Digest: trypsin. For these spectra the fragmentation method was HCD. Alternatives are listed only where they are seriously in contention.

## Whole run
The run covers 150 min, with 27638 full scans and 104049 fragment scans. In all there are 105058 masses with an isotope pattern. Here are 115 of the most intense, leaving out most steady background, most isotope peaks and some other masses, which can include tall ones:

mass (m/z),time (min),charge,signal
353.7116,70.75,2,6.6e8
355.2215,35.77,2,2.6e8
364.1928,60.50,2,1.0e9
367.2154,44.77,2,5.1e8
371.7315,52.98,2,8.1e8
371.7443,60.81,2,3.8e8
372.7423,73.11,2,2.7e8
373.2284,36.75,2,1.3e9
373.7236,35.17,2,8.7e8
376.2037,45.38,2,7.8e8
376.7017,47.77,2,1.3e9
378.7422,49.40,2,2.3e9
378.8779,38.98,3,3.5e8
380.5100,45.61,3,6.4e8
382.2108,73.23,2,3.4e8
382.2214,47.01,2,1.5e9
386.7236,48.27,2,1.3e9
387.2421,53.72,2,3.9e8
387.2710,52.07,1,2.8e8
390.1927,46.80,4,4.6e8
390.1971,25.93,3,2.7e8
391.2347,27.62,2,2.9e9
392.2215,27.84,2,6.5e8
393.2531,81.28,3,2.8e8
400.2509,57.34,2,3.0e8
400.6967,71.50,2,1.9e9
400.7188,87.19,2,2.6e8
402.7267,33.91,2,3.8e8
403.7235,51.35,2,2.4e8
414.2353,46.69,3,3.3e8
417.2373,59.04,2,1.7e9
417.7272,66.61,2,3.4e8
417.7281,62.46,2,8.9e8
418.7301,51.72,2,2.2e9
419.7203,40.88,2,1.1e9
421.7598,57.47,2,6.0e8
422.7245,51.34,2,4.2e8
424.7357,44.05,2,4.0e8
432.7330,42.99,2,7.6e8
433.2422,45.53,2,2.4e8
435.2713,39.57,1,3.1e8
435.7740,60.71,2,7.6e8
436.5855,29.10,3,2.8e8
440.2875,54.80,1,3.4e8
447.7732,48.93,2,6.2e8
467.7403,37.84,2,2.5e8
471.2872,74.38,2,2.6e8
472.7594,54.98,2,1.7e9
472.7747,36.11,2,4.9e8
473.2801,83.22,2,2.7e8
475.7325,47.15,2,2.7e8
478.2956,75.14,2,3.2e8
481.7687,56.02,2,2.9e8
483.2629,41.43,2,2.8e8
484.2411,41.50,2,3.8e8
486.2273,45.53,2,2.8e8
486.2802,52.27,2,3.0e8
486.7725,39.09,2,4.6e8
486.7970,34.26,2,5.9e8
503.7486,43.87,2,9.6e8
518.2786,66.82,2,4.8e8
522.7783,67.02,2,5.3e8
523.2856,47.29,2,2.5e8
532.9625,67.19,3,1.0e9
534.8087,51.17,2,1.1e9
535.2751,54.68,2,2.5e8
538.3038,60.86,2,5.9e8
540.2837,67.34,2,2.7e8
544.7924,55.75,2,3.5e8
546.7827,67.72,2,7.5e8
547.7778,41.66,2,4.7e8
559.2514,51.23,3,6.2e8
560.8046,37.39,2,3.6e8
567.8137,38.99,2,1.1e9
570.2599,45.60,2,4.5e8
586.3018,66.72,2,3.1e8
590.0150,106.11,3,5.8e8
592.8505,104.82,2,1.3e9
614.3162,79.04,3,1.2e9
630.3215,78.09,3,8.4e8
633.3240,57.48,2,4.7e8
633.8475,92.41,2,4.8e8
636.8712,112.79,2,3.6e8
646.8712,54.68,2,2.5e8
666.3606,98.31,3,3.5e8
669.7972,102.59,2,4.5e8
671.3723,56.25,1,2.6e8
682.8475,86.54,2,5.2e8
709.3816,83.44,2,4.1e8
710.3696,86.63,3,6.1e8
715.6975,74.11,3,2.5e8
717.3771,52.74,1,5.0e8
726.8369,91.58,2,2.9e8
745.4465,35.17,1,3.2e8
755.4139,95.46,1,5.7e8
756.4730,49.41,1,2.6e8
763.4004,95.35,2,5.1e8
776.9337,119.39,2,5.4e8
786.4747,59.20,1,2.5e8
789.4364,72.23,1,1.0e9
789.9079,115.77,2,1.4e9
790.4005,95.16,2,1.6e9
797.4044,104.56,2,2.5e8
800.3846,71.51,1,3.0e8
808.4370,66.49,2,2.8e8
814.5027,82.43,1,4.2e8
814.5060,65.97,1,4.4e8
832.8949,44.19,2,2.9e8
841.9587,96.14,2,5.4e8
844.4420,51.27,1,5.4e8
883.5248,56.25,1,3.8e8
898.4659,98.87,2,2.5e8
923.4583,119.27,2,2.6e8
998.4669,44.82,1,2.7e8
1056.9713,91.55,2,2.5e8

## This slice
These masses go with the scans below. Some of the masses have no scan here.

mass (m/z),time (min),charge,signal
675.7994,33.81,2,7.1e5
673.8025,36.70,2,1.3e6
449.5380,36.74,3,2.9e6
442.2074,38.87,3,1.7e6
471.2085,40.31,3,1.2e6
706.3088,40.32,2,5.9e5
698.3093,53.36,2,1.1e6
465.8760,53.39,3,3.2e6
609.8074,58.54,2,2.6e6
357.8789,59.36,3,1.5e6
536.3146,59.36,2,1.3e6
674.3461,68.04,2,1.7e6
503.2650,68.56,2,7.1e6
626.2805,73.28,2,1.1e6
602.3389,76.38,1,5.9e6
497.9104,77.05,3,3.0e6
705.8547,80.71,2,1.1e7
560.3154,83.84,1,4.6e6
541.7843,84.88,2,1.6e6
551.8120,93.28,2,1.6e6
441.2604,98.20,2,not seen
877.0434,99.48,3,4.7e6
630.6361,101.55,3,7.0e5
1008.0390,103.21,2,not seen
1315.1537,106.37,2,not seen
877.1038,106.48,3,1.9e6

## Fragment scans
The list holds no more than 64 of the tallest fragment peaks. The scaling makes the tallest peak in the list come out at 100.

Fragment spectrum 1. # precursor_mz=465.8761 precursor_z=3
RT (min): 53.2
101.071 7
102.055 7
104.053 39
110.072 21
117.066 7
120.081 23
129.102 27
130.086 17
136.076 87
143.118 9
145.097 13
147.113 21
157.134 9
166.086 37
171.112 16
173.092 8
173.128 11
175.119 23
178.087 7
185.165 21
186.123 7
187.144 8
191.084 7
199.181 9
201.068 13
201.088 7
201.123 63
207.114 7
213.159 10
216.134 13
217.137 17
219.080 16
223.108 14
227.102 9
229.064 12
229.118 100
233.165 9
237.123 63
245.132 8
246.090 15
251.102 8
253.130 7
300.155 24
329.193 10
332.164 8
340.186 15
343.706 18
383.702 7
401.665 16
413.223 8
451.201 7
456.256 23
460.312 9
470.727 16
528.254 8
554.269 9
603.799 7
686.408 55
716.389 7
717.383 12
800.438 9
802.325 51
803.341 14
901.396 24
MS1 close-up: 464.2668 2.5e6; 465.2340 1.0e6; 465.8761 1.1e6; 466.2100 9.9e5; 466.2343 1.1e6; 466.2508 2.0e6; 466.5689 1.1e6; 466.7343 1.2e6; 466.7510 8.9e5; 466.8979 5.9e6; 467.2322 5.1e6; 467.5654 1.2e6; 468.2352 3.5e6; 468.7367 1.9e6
Candidate peptides:
  YSMLVGGC[Carbamidomethyl]DTHR	99%
Ions assigned: 136.076 = Imm-Y, 802.325 = y7, 104.053 = Imm-M, 901.396 = y8, 175.119 = y1, 110.072 = Imm-H, 401.665 = y7²⁺, 223.108 = a2, 251.102 = b2, 528.254 = y4, 413.223 = y3, 332.164 = internal-SML, 451.201 = y8²⁺, 207.114 = y3²⁺

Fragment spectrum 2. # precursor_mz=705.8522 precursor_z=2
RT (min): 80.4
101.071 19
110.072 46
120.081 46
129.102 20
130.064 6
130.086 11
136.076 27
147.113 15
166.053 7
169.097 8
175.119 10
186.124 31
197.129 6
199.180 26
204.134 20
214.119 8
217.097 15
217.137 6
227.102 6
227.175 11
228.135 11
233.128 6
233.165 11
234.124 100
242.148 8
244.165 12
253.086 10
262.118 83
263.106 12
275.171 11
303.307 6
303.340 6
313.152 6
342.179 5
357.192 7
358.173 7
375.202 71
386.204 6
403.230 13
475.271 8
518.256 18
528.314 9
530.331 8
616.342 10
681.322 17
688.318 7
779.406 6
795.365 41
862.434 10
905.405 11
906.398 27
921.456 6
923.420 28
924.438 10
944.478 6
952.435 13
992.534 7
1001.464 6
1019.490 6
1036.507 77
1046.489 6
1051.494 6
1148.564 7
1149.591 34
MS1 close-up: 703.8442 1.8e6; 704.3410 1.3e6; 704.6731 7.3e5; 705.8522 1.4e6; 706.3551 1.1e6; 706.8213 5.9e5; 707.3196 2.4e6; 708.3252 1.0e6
Candidate peptides:
  NFILQNYDQAGK	99%
Ions assigned: 234.124 = a2, 262.118 = b2, 1036.507 = y9, 375.202 = b3, 120.081 = Imm-F, 795.365 = y7, 1149.591 = y10, 186.124 = y2-H2O, 923.420 = y8, 906.398 = y8-NH3, 136.076 = Imm-Y, 199.180 = internal-IL-CO, 129.102 = y1-H2O, 204.134 = y2, 101.071 = Imm-Q, 518.256 = y5, 681.322 = y6, 147.113 = y1, 403.230 = y4, 227.175 = internal-IL, 905.405 = y8-H2O, 130.086 = y1-NH3, 275.171 = y3, 616.342 = b5, 242.148 = internal-LQ, 358.173 = b3-NH3, 357.192 = b3-H2O, 386.204 = y4-NH3

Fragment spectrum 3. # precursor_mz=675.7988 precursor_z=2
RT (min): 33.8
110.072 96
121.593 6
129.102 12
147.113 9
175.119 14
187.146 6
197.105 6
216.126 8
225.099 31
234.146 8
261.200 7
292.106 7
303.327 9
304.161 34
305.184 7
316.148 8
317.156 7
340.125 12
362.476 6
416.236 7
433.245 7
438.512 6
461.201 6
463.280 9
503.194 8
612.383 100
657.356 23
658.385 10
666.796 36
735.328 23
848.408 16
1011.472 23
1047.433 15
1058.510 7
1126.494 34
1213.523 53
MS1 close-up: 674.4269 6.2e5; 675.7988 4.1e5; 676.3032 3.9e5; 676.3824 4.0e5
Candidate peptides:
  HSDYITSQDER	99%
Ions assigned: 110.072 = Imm-H, 1213.523 = y10, 666.796 = parent-H2O²⁺, 304.161 = y2, 1126.494 = y9, 225.099 = b2, 735.328 = y6, 1011.472 = y8, 848.408 = y7, 1047.433 = b9, 175.119 = y1, 340.125 = b3, 503.194 = b4, 197.105 = a2

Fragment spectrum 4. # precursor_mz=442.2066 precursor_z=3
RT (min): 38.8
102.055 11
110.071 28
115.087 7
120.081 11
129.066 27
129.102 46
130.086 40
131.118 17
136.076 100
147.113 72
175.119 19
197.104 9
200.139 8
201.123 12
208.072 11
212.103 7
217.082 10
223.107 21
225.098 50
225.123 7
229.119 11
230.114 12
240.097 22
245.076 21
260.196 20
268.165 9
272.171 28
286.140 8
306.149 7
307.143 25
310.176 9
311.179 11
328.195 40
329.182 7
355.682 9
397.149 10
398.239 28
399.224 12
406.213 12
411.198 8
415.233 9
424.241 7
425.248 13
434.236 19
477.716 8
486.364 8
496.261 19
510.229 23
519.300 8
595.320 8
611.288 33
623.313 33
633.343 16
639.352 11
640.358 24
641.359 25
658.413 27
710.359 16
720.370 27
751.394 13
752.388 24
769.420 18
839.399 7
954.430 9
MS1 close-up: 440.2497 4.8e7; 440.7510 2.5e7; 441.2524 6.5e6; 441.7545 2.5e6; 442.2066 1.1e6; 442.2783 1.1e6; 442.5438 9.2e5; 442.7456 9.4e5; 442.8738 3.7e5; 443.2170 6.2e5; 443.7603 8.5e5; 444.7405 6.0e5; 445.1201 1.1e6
Candidate peptides:
  EQLDEVDSHPR	99%
Ions assigned: 611.288 = y5, 110.071 = Imm-H, 272.171 = y2, 240.097 = b2-H2O, 496.261 = y4, 175.119 = y1, 710.359 = y6, 230.114 = a2, 102.055 = a1, 355.682 = y6²⁺, 954.430 = y8, 477.716 = y8²⁺, 411.198 = y7-H2O²⁺, 306.149 = y5²⁺, 839.399 = y7

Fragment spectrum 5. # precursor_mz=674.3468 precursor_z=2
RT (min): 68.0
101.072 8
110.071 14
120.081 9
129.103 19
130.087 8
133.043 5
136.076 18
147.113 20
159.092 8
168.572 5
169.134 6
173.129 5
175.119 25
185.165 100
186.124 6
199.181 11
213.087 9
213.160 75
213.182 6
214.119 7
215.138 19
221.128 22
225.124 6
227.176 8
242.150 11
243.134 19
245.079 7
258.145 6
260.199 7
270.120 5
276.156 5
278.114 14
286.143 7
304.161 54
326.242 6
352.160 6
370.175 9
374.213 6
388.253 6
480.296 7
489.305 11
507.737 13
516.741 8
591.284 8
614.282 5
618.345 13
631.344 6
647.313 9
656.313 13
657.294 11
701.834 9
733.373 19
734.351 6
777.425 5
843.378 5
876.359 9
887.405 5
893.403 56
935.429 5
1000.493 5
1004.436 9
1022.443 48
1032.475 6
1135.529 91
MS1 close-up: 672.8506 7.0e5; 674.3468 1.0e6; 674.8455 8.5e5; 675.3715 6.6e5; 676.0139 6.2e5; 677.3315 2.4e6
Candidate peptides:
  VILEC[Carbamidomethyl]DETQLK	99%
Ions assigned: 185.165 = a2, 1135.529 = y9, 213.160 = b2, 893.403 = y7, 1022.443 = y8, 147.113 = y1, 243.134 = internal-LE, 733.373 = y6, 215.138 = internal-LE-CO, 129.103 = y1-H2O, 618.345 = y5, 242.150 = internal-QL, 199.181 = internal-IL-CO, 489.305 = y4, 1004.436 = y8-H2O, 130.087 = y1-NH3, 101.072 = Imm-Q, 227.176 = internal-IL, 260.199 = y2, 245.079 = internal-DE, 388.253 = y3, 326.242 = b3, 225.124 = internal-LE-H2O, 133.043 = Imm-C(cam)

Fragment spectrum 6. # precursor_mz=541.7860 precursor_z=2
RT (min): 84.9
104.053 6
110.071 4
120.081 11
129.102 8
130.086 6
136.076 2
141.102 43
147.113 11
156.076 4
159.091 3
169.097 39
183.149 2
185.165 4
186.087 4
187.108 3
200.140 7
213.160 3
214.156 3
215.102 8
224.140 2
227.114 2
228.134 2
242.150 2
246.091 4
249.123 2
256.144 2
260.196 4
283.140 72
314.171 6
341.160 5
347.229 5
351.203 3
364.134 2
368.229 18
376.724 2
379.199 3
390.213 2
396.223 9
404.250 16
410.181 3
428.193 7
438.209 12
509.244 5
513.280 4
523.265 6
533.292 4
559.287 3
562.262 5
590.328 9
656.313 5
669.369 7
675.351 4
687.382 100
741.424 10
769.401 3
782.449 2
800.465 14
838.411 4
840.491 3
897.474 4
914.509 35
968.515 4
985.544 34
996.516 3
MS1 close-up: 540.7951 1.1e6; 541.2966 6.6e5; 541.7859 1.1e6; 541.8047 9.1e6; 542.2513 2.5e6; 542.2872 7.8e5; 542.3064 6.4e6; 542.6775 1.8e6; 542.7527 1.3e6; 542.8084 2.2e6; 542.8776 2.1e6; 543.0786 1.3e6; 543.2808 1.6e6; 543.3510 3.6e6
Candidate peptides:
  VDVLFAPNAH	90%
Ions assigned: 438.209 = y4, 120.081 = Imm-F, 215.102 = b2, 314.171 = b3, 341.160 = y3, 656.313 = y6, 509.244 = y5, 156.076 = y1, 110.071 = Imm-H, 769.401 = y7, 187.108 = a2, 227.114 = y2

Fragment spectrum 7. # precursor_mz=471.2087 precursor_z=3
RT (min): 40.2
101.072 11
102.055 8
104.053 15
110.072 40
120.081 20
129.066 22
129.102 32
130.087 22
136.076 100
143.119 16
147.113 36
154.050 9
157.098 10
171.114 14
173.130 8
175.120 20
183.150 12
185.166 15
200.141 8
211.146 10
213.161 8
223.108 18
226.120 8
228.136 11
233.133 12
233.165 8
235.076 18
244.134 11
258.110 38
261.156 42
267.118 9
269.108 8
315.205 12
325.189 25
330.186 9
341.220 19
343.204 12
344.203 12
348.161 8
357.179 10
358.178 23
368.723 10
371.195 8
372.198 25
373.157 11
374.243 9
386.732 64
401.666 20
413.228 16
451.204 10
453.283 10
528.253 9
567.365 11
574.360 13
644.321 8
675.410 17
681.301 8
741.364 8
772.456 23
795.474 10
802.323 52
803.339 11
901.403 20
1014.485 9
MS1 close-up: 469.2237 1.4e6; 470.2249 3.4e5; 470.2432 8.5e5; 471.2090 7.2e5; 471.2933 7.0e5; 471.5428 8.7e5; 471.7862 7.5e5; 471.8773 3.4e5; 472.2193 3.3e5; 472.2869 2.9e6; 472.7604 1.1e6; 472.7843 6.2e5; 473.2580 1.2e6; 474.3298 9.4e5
Compared with scan 1, this peptide measures about 16.00 Da heavier. The peaks in common include scan 1's y1, y3, y4, y7, y7²⁺, y8 and y8²⁺.
Candidate peptides:
  YSM[Oxidation]LVGGC[Carbamidomethyl]DTHR	99%
Ions assigned: 136.076 = Imm-Y, 802.323 = y7, 110.072 = Imm-H, 901.403 = y8, 175.120 = y1, 401.666 = y7²⁺, 223.108 = a2, 413.228 = y3, 104.053 = Imm-M, 373.157 = y6²⁺, 451.204 = y8²⁺, 528.253 = y4, 1014.485 = y9, 348.161 = internal-SM[Oxidation]L

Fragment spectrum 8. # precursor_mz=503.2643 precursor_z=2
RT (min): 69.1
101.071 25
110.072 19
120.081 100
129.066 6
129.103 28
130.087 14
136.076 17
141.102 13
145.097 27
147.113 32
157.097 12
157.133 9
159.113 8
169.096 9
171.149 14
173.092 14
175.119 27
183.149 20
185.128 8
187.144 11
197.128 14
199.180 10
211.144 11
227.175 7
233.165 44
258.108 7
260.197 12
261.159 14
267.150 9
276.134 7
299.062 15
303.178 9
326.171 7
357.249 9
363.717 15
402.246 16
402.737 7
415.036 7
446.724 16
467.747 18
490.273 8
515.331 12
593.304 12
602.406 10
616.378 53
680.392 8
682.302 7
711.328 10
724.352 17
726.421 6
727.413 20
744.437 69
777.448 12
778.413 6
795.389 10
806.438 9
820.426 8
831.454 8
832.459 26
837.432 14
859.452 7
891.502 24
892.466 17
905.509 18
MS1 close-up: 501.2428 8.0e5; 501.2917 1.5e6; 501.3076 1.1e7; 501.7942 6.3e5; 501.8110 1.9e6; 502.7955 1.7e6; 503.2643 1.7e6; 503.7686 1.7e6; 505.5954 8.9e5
Candidate peptides:
  APLDYDLAK	90%
Ions assigned: 147.113 = y1, 129.103 = y1-H2O, 467.747 = y8²⁺, 724.352 = y6, 136.076 = Imm-Y, 837.432 = y7, 130.087 = y1-NH3, 141.102 = a2, 169.096 = b2

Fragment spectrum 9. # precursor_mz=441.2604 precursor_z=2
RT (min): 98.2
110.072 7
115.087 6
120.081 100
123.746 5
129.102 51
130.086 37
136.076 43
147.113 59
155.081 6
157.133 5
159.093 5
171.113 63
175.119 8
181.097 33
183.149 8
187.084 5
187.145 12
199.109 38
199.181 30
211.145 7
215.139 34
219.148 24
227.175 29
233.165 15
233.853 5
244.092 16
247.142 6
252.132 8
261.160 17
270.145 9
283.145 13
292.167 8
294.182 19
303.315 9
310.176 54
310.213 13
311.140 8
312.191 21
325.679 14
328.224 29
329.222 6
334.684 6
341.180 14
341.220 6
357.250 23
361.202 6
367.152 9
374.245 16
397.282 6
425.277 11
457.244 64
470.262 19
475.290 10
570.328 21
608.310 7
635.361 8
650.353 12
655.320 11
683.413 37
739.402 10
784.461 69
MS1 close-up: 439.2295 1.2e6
Candidate peptides:
  PTLIFYK	99%
Ions assigned: 120.081 = Imm-F, 784.461 = y6, 457.244 = y3, 171.113 = a2, 147.113 = y1, 310.176 = y2, 129.102 = y1-H2O, 136.076 = Imm-Y, 199.109 = b2, 130.086 = y1-NH3, 683.413 = y5, 215.139 = internal-TL, 181.097 = b2-H2O, 199.181 = internal-LI-CO, 227.175 = internal-LI, 328.224 = internal-TLI, 570.328 = y4, 312.191 = b3, 294.182 = b3-H2O, 261.160 = internal-IF, 374.245 = internal-LIF, 233.165 = internal-IF-CO, 283.145 = internal-FY-CO, 310.213 = internal-TLI-H2O, 187.145 = internal-TL-CO, 425.277 = b4, 475.290 = internal-TLIF, 292.167 = y2-H2O, 311.140 = internal-FY, 397.282 = a4

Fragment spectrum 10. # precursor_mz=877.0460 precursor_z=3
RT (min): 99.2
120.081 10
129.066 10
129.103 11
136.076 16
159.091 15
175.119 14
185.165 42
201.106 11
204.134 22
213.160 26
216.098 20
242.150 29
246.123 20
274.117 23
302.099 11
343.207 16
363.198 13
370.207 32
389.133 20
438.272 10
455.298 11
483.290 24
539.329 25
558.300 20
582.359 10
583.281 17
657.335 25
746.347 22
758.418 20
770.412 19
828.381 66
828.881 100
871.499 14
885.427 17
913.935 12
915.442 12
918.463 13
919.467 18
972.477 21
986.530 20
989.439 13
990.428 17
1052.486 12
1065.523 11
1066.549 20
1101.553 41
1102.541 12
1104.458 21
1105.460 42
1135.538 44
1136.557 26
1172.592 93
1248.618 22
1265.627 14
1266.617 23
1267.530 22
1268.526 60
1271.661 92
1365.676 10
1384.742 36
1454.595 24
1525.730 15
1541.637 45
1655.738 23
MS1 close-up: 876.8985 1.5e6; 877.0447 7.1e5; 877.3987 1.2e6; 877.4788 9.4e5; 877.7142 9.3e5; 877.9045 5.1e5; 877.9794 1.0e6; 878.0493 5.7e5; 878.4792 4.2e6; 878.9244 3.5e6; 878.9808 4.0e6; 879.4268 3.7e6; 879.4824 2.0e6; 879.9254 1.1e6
Candidate peptides:
  TNDDNDEGIPVDEYHFC[Carbamidomethyl]QYLGK	60%
Ions assigned: 828.881 = y13²⁺ isotope, 828.381 = y13²⁺, 1655.738 = y13, 204.134 = y2, 216.098 = b2, 136.076 = Imm-Y, 915.442 = y7, 1052.486 = y8, 129.103 = y1-H2O, 120.081 = Imm-F

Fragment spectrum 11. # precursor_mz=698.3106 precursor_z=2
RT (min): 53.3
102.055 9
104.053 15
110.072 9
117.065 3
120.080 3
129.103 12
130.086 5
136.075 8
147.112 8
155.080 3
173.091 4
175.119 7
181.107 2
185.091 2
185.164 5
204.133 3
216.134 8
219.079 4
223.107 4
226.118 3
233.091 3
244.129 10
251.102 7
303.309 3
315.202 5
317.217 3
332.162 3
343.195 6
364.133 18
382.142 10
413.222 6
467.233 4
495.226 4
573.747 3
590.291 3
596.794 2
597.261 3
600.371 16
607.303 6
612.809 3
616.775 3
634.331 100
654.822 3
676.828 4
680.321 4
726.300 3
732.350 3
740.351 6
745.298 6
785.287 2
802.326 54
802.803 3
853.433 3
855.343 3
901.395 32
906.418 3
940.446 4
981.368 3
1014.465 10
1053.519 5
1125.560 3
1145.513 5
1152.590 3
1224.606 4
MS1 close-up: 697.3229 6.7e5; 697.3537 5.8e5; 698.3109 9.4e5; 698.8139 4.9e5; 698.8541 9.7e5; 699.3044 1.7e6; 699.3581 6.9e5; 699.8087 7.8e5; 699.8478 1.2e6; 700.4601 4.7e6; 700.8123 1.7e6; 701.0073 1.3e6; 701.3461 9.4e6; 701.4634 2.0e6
The same neutral mass as scan 1, at another charge and at about the same time. Shared peaks include that scan's b2, y1, y3, y7 and y8.
Candidate peptides:
  YSMLVGGC[Carbamidomethyl]DTHR	99%
Ions assigned: 802.326 = y7, 901.395 = y8, 364.133 = b3-H2O, 104.053 = Imm-M, 382.142 = b3, 1014.465 = y9, 110.072 = Imm-H, 136.075 = Imm-Y, 251.102 = b2, 175.119 = y1, 745.298 = y6, 413.222 = y3, 1145.513 = y10, 223.107 = a2, 495.226 = b4, 467.233 = a4, 219.079 = internal-SM, 332.162 = internal-SML, 233.091 = b2-H2O, 616.775 = y11²⁺, 785.287 = y7-NH3

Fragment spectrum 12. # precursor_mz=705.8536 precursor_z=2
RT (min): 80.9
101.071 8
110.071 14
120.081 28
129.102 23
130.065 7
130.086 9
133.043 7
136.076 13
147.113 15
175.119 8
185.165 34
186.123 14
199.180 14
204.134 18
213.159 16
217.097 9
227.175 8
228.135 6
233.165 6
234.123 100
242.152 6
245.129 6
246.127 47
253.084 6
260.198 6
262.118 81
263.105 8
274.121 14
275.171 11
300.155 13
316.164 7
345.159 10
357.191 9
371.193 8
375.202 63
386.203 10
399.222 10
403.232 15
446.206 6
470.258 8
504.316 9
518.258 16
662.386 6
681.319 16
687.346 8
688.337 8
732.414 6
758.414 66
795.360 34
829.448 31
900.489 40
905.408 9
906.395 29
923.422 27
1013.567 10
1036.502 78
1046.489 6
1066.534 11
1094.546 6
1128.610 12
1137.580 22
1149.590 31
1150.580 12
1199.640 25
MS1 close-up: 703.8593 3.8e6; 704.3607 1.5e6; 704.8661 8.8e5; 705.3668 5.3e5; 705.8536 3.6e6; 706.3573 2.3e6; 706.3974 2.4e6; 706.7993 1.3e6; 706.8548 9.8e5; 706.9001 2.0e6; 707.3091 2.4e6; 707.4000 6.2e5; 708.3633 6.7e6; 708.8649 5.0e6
Same precursor as scan 2. Shared peaks include that scan's y3, y4, y5, y6, y7, y8, y9 and y10.
Candidate peptides:
  NFILQNYDQAGK	99%
Ions assigned: 234.123 = a2, 262.118 = b2, 1036.502 = y9, 375.202 = b3, 795.360 = y7, 1149.590 = y10, 906.395 = y8-NH3, 120.081 = Imm-F, 923.422 = y8, 129.102 = y1-H2O, 204.134 = y2, 681.319 = y6, 518.258 = y5, 147.113 = y1, 403.232 = y4, 199.180 = internal-IL-CO, 186.123 = y2-H2O, 136.076 = Imm-Y, 275.171 = y3, 386.203 = y4-NH3, 905.408 = y8-H2O, 357.191 = b3-H2O, 130.086 = y1-NH3, 227.175 = internal-IL, 101.071 = Imm-Q, 242.152 = internal-LQ

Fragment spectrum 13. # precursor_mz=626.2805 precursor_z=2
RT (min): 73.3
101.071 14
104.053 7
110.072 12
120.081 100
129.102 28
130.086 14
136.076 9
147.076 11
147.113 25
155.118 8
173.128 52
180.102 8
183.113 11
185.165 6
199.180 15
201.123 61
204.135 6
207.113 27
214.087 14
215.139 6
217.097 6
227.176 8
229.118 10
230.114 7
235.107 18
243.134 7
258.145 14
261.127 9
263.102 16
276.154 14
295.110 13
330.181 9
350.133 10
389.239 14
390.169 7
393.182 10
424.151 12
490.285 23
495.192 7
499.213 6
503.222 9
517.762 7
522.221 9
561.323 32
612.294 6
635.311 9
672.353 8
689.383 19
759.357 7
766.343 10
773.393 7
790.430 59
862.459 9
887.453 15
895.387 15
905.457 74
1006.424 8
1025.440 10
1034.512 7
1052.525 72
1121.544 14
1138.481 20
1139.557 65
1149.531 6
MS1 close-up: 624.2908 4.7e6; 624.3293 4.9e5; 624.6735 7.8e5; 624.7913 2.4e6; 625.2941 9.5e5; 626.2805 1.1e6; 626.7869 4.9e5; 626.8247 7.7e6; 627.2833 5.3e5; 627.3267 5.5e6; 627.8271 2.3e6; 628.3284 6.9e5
Candidate peptides:
  IDQEMLEMDK	99%
Ions assigned: 201.123 = a2, 129.102 = y1-H2O, 147.113 = y1, 1138.481 = y9, 895.387 = y7, 130.086 = y1-NH3, 101.071 = Imm-Q, 229.118 = b2, 766.343 = y6, 393.182 = y3, 635.311 = y5, 503.222 = y8-H2O²⁺, 522.221 = y4, 1006.424 = y8-NH3, 104.053 = Imm-M

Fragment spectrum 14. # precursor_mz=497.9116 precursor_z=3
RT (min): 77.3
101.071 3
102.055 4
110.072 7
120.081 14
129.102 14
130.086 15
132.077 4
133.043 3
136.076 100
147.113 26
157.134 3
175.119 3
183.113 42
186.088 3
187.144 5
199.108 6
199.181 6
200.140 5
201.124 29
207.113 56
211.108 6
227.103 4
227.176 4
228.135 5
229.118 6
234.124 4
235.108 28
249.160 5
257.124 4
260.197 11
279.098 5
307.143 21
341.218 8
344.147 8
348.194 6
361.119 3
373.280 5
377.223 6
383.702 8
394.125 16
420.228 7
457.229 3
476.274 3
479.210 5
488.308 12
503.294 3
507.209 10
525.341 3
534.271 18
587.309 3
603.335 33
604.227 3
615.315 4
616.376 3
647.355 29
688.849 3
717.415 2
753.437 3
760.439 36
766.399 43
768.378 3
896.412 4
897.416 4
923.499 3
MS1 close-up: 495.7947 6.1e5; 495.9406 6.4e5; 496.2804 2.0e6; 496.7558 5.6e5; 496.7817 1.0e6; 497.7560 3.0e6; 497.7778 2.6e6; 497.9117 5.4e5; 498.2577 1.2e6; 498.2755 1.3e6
Candidate peptides:
  NC[Carbamidomethyl]GYPFHLQISR	55%
Ions assigned: 136.076 = Imm-Y, 120.081 = Imm-F, 110.072 = Imm-H, 377.223 = y6²⁺, 175.119 = y1, 133.043 = Imm-C(cam), 616.376 = y5, 503.294 = y4, 753.437 = y6, 101.071 = Imm-Q
Probably mixed in: AYLLNIC[Carbamidomethyl]K, charge 2, m/z 497.77; its peaks: 147.113 = y1, 235.108 = b2, 307.143 = y2, 348.194 = b3, 420.228 = y3, 534.271 = y4, 647.355 = y5, 760.439 = y6, 923.499 = y7

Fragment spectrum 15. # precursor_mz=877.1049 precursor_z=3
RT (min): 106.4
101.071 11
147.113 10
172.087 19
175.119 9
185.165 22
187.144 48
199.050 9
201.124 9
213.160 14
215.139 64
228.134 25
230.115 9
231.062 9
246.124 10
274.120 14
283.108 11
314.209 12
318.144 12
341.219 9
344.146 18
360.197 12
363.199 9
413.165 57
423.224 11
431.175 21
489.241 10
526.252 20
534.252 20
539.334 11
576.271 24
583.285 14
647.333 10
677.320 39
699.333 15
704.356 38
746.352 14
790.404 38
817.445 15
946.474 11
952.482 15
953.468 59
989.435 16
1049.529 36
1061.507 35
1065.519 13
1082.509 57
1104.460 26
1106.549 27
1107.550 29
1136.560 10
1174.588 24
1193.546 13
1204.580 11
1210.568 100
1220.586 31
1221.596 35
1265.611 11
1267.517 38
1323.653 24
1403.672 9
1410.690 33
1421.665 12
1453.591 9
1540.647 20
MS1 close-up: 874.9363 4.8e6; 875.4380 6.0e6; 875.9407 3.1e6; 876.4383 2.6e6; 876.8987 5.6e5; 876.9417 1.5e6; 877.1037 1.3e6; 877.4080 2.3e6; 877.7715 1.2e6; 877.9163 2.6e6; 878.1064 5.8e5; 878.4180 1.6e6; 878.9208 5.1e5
Candidate peptides:
  INLQGEDASLGQTQLDELGINSGEK	90%
Ions assigned: 704.356 = y7, 1061.507 = y10, 228.134 = b2, 1174.588 = y11, 534.252 = y5, 817.445 = y8, 946.474 = y9, 101.071 = Imm-Q, 147.113 = y1, 647.333 = y6, 341.219 = b3
Probably mixed in: DDISIQEYLTSEANR, charge 2, m/z 877.42; its peaks: 175.119 = y1, 231.062 = b2, 344.146 = b3, 360.197 = y3, 431.175 = b4, 489.241 = y4, 576.271 = y5, 677.320 = y6, 790.404 = y7, 953.468 = y8, 1082.509 = y9, 1210.568 = y10, 1323.653 = y11, 1410.690 = y12

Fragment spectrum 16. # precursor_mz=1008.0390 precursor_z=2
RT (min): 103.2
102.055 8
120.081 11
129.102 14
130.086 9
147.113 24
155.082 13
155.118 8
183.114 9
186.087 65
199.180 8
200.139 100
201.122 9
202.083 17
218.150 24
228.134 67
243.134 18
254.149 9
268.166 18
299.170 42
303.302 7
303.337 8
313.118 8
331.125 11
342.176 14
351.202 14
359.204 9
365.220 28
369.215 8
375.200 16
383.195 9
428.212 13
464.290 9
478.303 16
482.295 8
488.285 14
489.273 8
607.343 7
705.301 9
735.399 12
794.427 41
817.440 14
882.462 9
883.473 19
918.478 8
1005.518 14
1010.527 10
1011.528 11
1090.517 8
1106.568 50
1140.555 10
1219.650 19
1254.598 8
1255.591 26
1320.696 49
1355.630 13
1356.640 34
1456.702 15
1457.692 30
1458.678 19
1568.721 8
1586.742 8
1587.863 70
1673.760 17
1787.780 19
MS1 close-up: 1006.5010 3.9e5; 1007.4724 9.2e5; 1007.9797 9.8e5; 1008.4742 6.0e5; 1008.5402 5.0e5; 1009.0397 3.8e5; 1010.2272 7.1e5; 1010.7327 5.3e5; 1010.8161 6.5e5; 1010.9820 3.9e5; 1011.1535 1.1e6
Candidate peptides:
  ANLEPGITITSTSLELGGNK	99%
Ions assigned: 1587.863 = y16, 228.134 = internal-LGG, 186.087 = b2, 1106.568 = y11, 1320.696 = y13, 299.170 = b3, 794.427 = y16²⁺, 147.113 = y1, 1219.650 = y12, 268.166 = internal-PGI, 375.200 = y4, 129.102 = y1-H2O, 342.176 = internal-LGGN, 1005.518 = y10, 488.285 = y5, 817.440 = y8, 428.212 = b4, 130.086 = y1-NH3, 102.055 = Imm-E, 482.295 = internal-PGITI, 918.478 = y9, 369.215 = internal-PGIT

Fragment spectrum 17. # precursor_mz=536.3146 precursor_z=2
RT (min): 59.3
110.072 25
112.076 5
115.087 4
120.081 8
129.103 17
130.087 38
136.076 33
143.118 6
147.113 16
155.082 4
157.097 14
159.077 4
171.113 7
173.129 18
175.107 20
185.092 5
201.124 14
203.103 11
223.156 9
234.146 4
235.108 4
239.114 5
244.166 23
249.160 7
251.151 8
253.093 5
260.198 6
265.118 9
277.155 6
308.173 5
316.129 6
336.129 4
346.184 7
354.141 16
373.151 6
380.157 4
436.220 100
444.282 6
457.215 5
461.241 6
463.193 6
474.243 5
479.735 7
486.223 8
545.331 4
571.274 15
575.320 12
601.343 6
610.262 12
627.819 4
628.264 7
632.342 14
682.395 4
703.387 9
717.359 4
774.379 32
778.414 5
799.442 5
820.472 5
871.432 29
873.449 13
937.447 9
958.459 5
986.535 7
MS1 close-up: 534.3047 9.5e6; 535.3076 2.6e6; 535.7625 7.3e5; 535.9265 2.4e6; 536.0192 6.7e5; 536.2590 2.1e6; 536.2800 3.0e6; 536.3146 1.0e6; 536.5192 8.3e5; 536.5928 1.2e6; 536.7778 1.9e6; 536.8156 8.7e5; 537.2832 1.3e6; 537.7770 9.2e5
Candidate peptides:
  YLLHTPISK	99%
Ions assigned: 130.087 = y1-NH3, 136.076 = Imm-Y, 110.072 = Imm-H, 129.103 = y1-H2O, 147.113 = y1, 249.160 = a2, 444.282 = y4, 277.155 = b2, 820.472 = b7-H2O, 234.146 = y2, 682.395 = y6, 545.331 = y5

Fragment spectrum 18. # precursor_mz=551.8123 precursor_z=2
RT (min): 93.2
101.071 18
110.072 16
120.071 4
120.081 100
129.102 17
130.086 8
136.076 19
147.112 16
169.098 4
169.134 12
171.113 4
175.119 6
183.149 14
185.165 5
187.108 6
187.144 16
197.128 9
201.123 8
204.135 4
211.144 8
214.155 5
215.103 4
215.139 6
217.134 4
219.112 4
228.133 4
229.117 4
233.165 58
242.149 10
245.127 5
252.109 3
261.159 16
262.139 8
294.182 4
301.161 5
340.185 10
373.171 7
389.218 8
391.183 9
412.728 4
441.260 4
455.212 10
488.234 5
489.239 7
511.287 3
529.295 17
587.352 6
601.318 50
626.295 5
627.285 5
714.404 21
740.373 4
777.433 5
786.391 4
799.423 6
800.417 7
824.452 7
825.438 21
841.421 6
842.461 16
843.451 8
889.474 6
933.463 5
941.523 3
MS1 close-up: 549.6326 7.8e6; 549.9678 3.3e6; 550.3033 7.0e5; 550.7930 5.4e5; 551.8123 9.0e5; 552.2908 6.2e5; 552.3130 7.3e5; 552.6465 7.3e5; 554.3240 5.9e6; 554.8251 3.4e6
Candidate peptides:
  FLQLPIEDK	99%
Ions assigned: 120.081 = Imm-F, 233.165 = a2, 601.318 = y5, 825.438 = y7-NH3, 714.404 = y6, 101.071 = Imm-Q, 129.102 = y1-H2O, 842.461 = y7, 147.112 = y1, 261.159 = b2, 183.149 = internal-LP-CO, 455.212 = internal-PIED, 340.185 = internal-PIE, 242.149 = internal-LQ, 391.183 = y3, 262.139 = y2, 130.086 = y1-NH3, 389.218 = b3, 211.144 = internal-LP, 373.171 = y3-H2O, 824.452 = b7-NH3, 214.155 = internal-LQ-CO, 301.161 = y5²⁺, 412.728 = y7-H2O²⁺

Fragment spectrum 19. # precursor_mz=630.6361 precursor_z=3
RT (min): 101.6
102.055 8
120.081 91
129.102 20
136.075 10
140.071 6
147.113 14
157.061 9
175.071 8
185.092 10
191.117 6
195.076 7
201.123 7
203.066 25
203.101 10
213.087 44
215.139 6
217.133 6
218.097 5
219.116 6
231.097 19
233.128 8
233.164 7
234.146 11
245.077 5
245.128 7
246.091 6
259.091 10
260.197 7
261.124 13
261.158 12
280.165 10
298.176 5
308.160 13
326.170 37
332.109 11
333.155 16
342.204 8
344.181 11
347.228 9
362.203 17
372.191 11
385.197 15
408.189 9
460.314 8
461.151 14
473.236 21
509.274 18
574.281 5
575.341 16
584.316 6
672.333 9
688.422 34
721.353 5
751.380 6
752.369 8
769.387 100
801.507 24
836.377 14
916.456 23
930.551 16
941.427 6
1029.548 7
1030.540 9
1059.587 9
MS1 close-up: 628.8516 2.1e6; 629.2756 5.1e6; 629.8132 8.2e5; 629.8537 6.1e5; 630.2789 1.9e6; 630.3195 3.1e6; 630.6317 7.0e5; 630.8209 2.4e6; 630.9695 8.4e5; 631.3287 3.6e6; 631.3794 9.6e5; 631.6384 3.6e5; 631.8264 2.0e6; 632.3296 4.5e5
Candidate peptides:
  FPPLEDQNIDFTPNDK	99%
Ions assigned: 120.081 = Imm-F, 473.236 = y4, 129.102 = y1-H2O, 836.377 = y7, 147.113 = y1, 102.055 = Imm-E, 245.128 = b2, 584.316 = b5, 217.133 = a2, 941.427 = b8, 574.281 = y5, 721.353 = y6
Probably mixed in: ETLFPYFTNK, charge 2, m/z 630.32; its peaks: 231.097 = b2, 261.158 = y2, 344.181 = b3, 362.203 = y3, 509.274 = y4, 672.333 = y5, 769.387 = y6, 916.456 = y7

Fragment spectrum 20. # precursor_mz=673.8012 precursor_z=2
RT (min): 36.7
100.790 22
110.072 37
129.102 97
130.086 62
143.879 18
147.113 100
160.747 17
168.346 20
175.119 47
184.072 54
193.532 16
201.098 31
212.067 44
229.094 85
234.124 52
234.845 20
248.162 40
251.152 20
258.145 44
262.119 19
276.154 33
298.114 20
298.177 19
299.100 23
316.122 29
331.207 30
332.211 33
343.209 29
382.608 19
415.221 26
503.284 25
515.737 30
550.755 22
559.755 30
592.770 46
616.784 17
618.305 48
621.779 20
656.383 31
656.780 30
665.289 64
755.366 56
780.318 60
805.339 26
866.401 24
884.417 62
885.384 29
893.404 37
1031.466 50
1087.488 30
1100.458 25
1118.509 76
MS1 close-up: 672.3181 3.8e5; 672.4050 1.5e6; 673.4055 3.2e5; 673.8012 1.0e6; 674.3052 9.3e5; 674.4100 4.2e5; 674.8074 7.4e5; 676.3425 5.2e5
Candidate peptides:
  NNSFEHDNLEK	99%
Ions assigned: 147.113 = y1, 129.102 = y1-H2O, 229.094 = b2, 1118.509 = y9, 665.289 = parent-NH3²⁺, 884.417 = y7, 130.086 = y1-NH3, 755.366 = y6, 1031.466 = y8, 618.305 = y5, 258.145 = y2-H2O, 212.067 = b2-NH3, 110.072 = Imm-H, 276.154 = y2, 201.098 = a2, 559.755 = y9²⁺, 316.122 = b3, 503.284 = y4, 866.401 = y7-H2O, 299.100 = b3-NH3, 550.755 = y9-H2O²⁺, 298.114 = b3-H2O, 616.784 = y10²⁺

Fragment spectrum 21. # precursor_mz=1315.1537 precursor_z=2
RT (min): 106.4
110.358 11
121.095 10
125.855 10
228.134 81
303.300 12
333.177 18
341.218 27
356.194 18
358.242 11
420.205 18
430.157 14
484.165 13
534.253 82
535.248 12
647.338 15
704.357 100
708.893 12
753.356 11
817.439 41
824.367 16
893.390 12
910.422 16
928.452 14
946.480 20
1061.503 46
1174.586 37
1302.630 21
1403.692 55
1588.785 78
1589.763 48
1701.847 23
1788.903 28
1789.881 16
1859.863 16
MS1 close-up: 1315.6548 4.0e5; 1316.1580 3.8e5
The same neutral mass as scan 15, in a different charge state and at about the same time. The peaks in common include that scan's b3, y5, y6, y7, y8, y9, y10 and y11.
Candidate peptides:
  INLQGEDASLGQTQLDELGINSGEK	99%
Ions assigned: 704.357 = y7, 534.253 = y5, 228.134 = b2, 1588.785 = y15, 1403.692 = y13, 1061.503 = y10, 817.439 = y8, 1174.586 = y11, 1788.903 = y17, 341.218 = b3, 1701.847 = y16, 1302.630 = y12, 946.480 = y9, 356.194 = internal-NLQ, 333.177 = y3, 420.205 = y4, 910.422 = b9-H2O, 824.367 = b8-NH3, 647.338 = y6, 928.452 = b9, 430.157 = internal-QGED, 753.356 = b7-NH3

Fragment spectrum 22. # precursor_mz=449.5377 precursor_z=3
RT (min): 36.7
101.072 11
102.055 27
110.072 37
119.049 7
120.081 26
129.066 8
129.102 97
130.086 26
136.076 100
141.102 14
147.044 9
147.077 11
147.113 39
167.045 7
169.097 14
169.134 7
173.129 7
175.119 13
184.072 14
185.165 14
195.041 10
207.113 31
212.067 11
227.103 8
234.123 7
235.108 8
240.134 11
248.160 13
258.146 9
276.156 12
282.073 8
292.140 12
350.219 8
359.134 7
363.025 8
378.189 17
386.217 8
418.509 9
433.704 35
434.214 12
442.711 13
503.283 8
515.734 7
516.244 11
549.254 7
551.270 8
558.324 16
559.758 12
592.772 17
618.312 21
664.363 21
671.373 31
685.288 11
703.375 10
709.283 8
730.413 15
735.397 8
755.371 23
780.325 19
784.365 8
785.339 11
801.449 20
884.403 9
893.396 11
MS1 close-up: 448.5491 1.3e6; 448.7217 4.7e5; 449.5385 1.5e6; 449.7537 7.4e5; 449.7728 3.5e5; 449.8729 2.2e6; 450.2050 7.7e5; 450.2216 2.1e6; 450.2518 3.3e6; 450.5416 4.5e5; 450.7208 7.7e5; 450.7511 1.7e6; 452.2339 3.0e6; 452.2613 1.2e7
The same neutral mass as scan 20, in a different charge state and at about the same time. Shared peaks include that scan's y1, y2, y4, y5, y6, y7 and y9²⁺.
Candidate peptides:
  NNSFEHDNLEK	99%
Ions assigned: 129.102 = y1-H2O, 147.113 = y1, 110.072 = Imm-H, 433.704 = y7-H2O²⁺, 102.055 = Imm-E, 130.086 = y1-NH3, 120.081 = Imm-F, 755.371 = y6, 618.312 = y5, 378.189 = y6²⁺, 442.711 = y7²⁺, 559.758 = y9²⁺, 276.156 = y2, 516.244 = y8²⁺, 212.067 = b2-NH3, 884.403 = y7, 258.146 = y2-H2O, 503.283 = y4

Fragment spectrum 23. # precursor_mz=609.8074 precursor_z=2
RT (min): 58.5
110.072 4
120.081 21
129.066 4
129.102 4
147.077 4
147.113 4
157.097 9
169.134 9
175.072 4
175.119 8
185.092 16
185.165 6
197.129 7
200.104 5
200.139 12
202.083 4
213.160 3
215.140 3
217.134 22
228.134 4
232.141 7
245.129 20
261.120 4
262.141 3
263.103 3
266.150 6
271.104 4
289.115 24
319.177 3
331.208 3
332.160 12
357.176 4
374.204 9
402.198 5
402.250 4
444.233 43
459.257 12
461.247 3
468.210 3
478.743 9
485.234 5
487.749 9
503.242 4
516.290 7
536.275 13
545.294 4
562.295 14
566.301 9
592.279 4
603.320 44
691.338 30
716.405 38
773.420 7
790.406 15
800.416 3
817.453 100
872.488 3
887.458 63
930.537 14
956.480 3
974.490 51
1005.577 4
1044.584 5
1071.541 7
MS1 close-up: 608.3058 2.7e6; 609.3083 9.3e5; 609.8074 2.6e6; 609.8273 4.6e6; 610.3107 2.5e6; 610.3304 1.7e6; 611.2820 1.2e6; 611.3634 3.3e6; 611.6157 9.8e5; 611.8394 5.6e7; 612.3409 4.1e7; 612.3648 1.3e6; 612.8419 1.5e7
Candidate peptides:
  FPSPVETQSAR	99%
Ions assigned: 887.458 = y8, 974.490 = y9, 444.233 = y8²⁺, 691.338 = y6, 217.134 = a2, 120.081 = Imm-F, 245.129 = b2, 185.092 = internal-PS, 790.406 = y7, 562.295 = y5, 536.275 = y10²⁺, 332.160 = b3, 487.749 = y9²⁺, 157.097 = internal-PS-CO, 169.134 = internal-PV-CO, 478.743 = y9-H2O²⁺, 175.119 = y1, 197.129 = internal-PV, 1071.541 = y10, 461.247 = y4, 956.480 = y9-H2O

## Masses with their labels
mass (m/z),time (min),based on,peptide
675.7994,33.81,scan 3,HSDYITSQDER
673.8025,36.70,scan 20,NNSFEHDNLEK
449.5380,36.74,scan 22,NNSFEHDNLEK
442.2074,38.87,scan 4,EQLDEVDSHPR
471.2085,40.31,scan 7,YSM[Oxidation]LVGGC[Carbamidomethyl]DTHR
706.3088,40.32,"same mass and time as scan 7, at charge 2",YSM[Oxidation]LVGGC[Carbamidomethyl]DTHR
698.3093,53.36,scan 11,YSMLVGGC[Carbamidomethyl]DTHR
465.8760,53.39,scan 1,YSMLVGGC[Carbamidomethyl]DTHR
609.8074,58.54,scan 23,FPSPVETQSAR
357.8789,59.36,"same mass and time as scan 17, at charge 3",YLLHTPISK
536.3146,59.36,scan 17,YLLHTPISK
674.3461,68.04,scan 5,VILEC[Carbamidomethyl]DETQLK
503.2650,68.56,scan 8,APLDYDLAK
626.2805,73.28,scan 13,IDQEMLEMDK
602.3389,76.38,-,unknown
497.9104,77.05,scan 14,NC[Carbamidomethyl]GYPFHLQISR (uncertain)
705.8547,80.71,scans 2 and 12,NFILQNYDQAGK
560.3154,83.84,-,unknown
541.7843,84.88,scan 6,VDVLFAPNAH
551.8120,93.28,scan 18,FLQLPIEDK
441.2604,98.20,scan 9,PTLIFYK
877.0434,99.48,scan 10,TNDDNDEGIPVDEYHFC[Carbamidomethyl]QYLGK (uncertain)
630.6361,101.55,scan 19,FPPLEDQNIDFTPNDK
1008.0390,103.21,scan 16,ANLEPGITITSTSLELGGNK
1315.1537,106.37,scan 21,INLQGEDASLGQTQLDELGINSGEK
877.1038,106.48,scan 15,INLQGEDASLGQTQLDELGINSGEK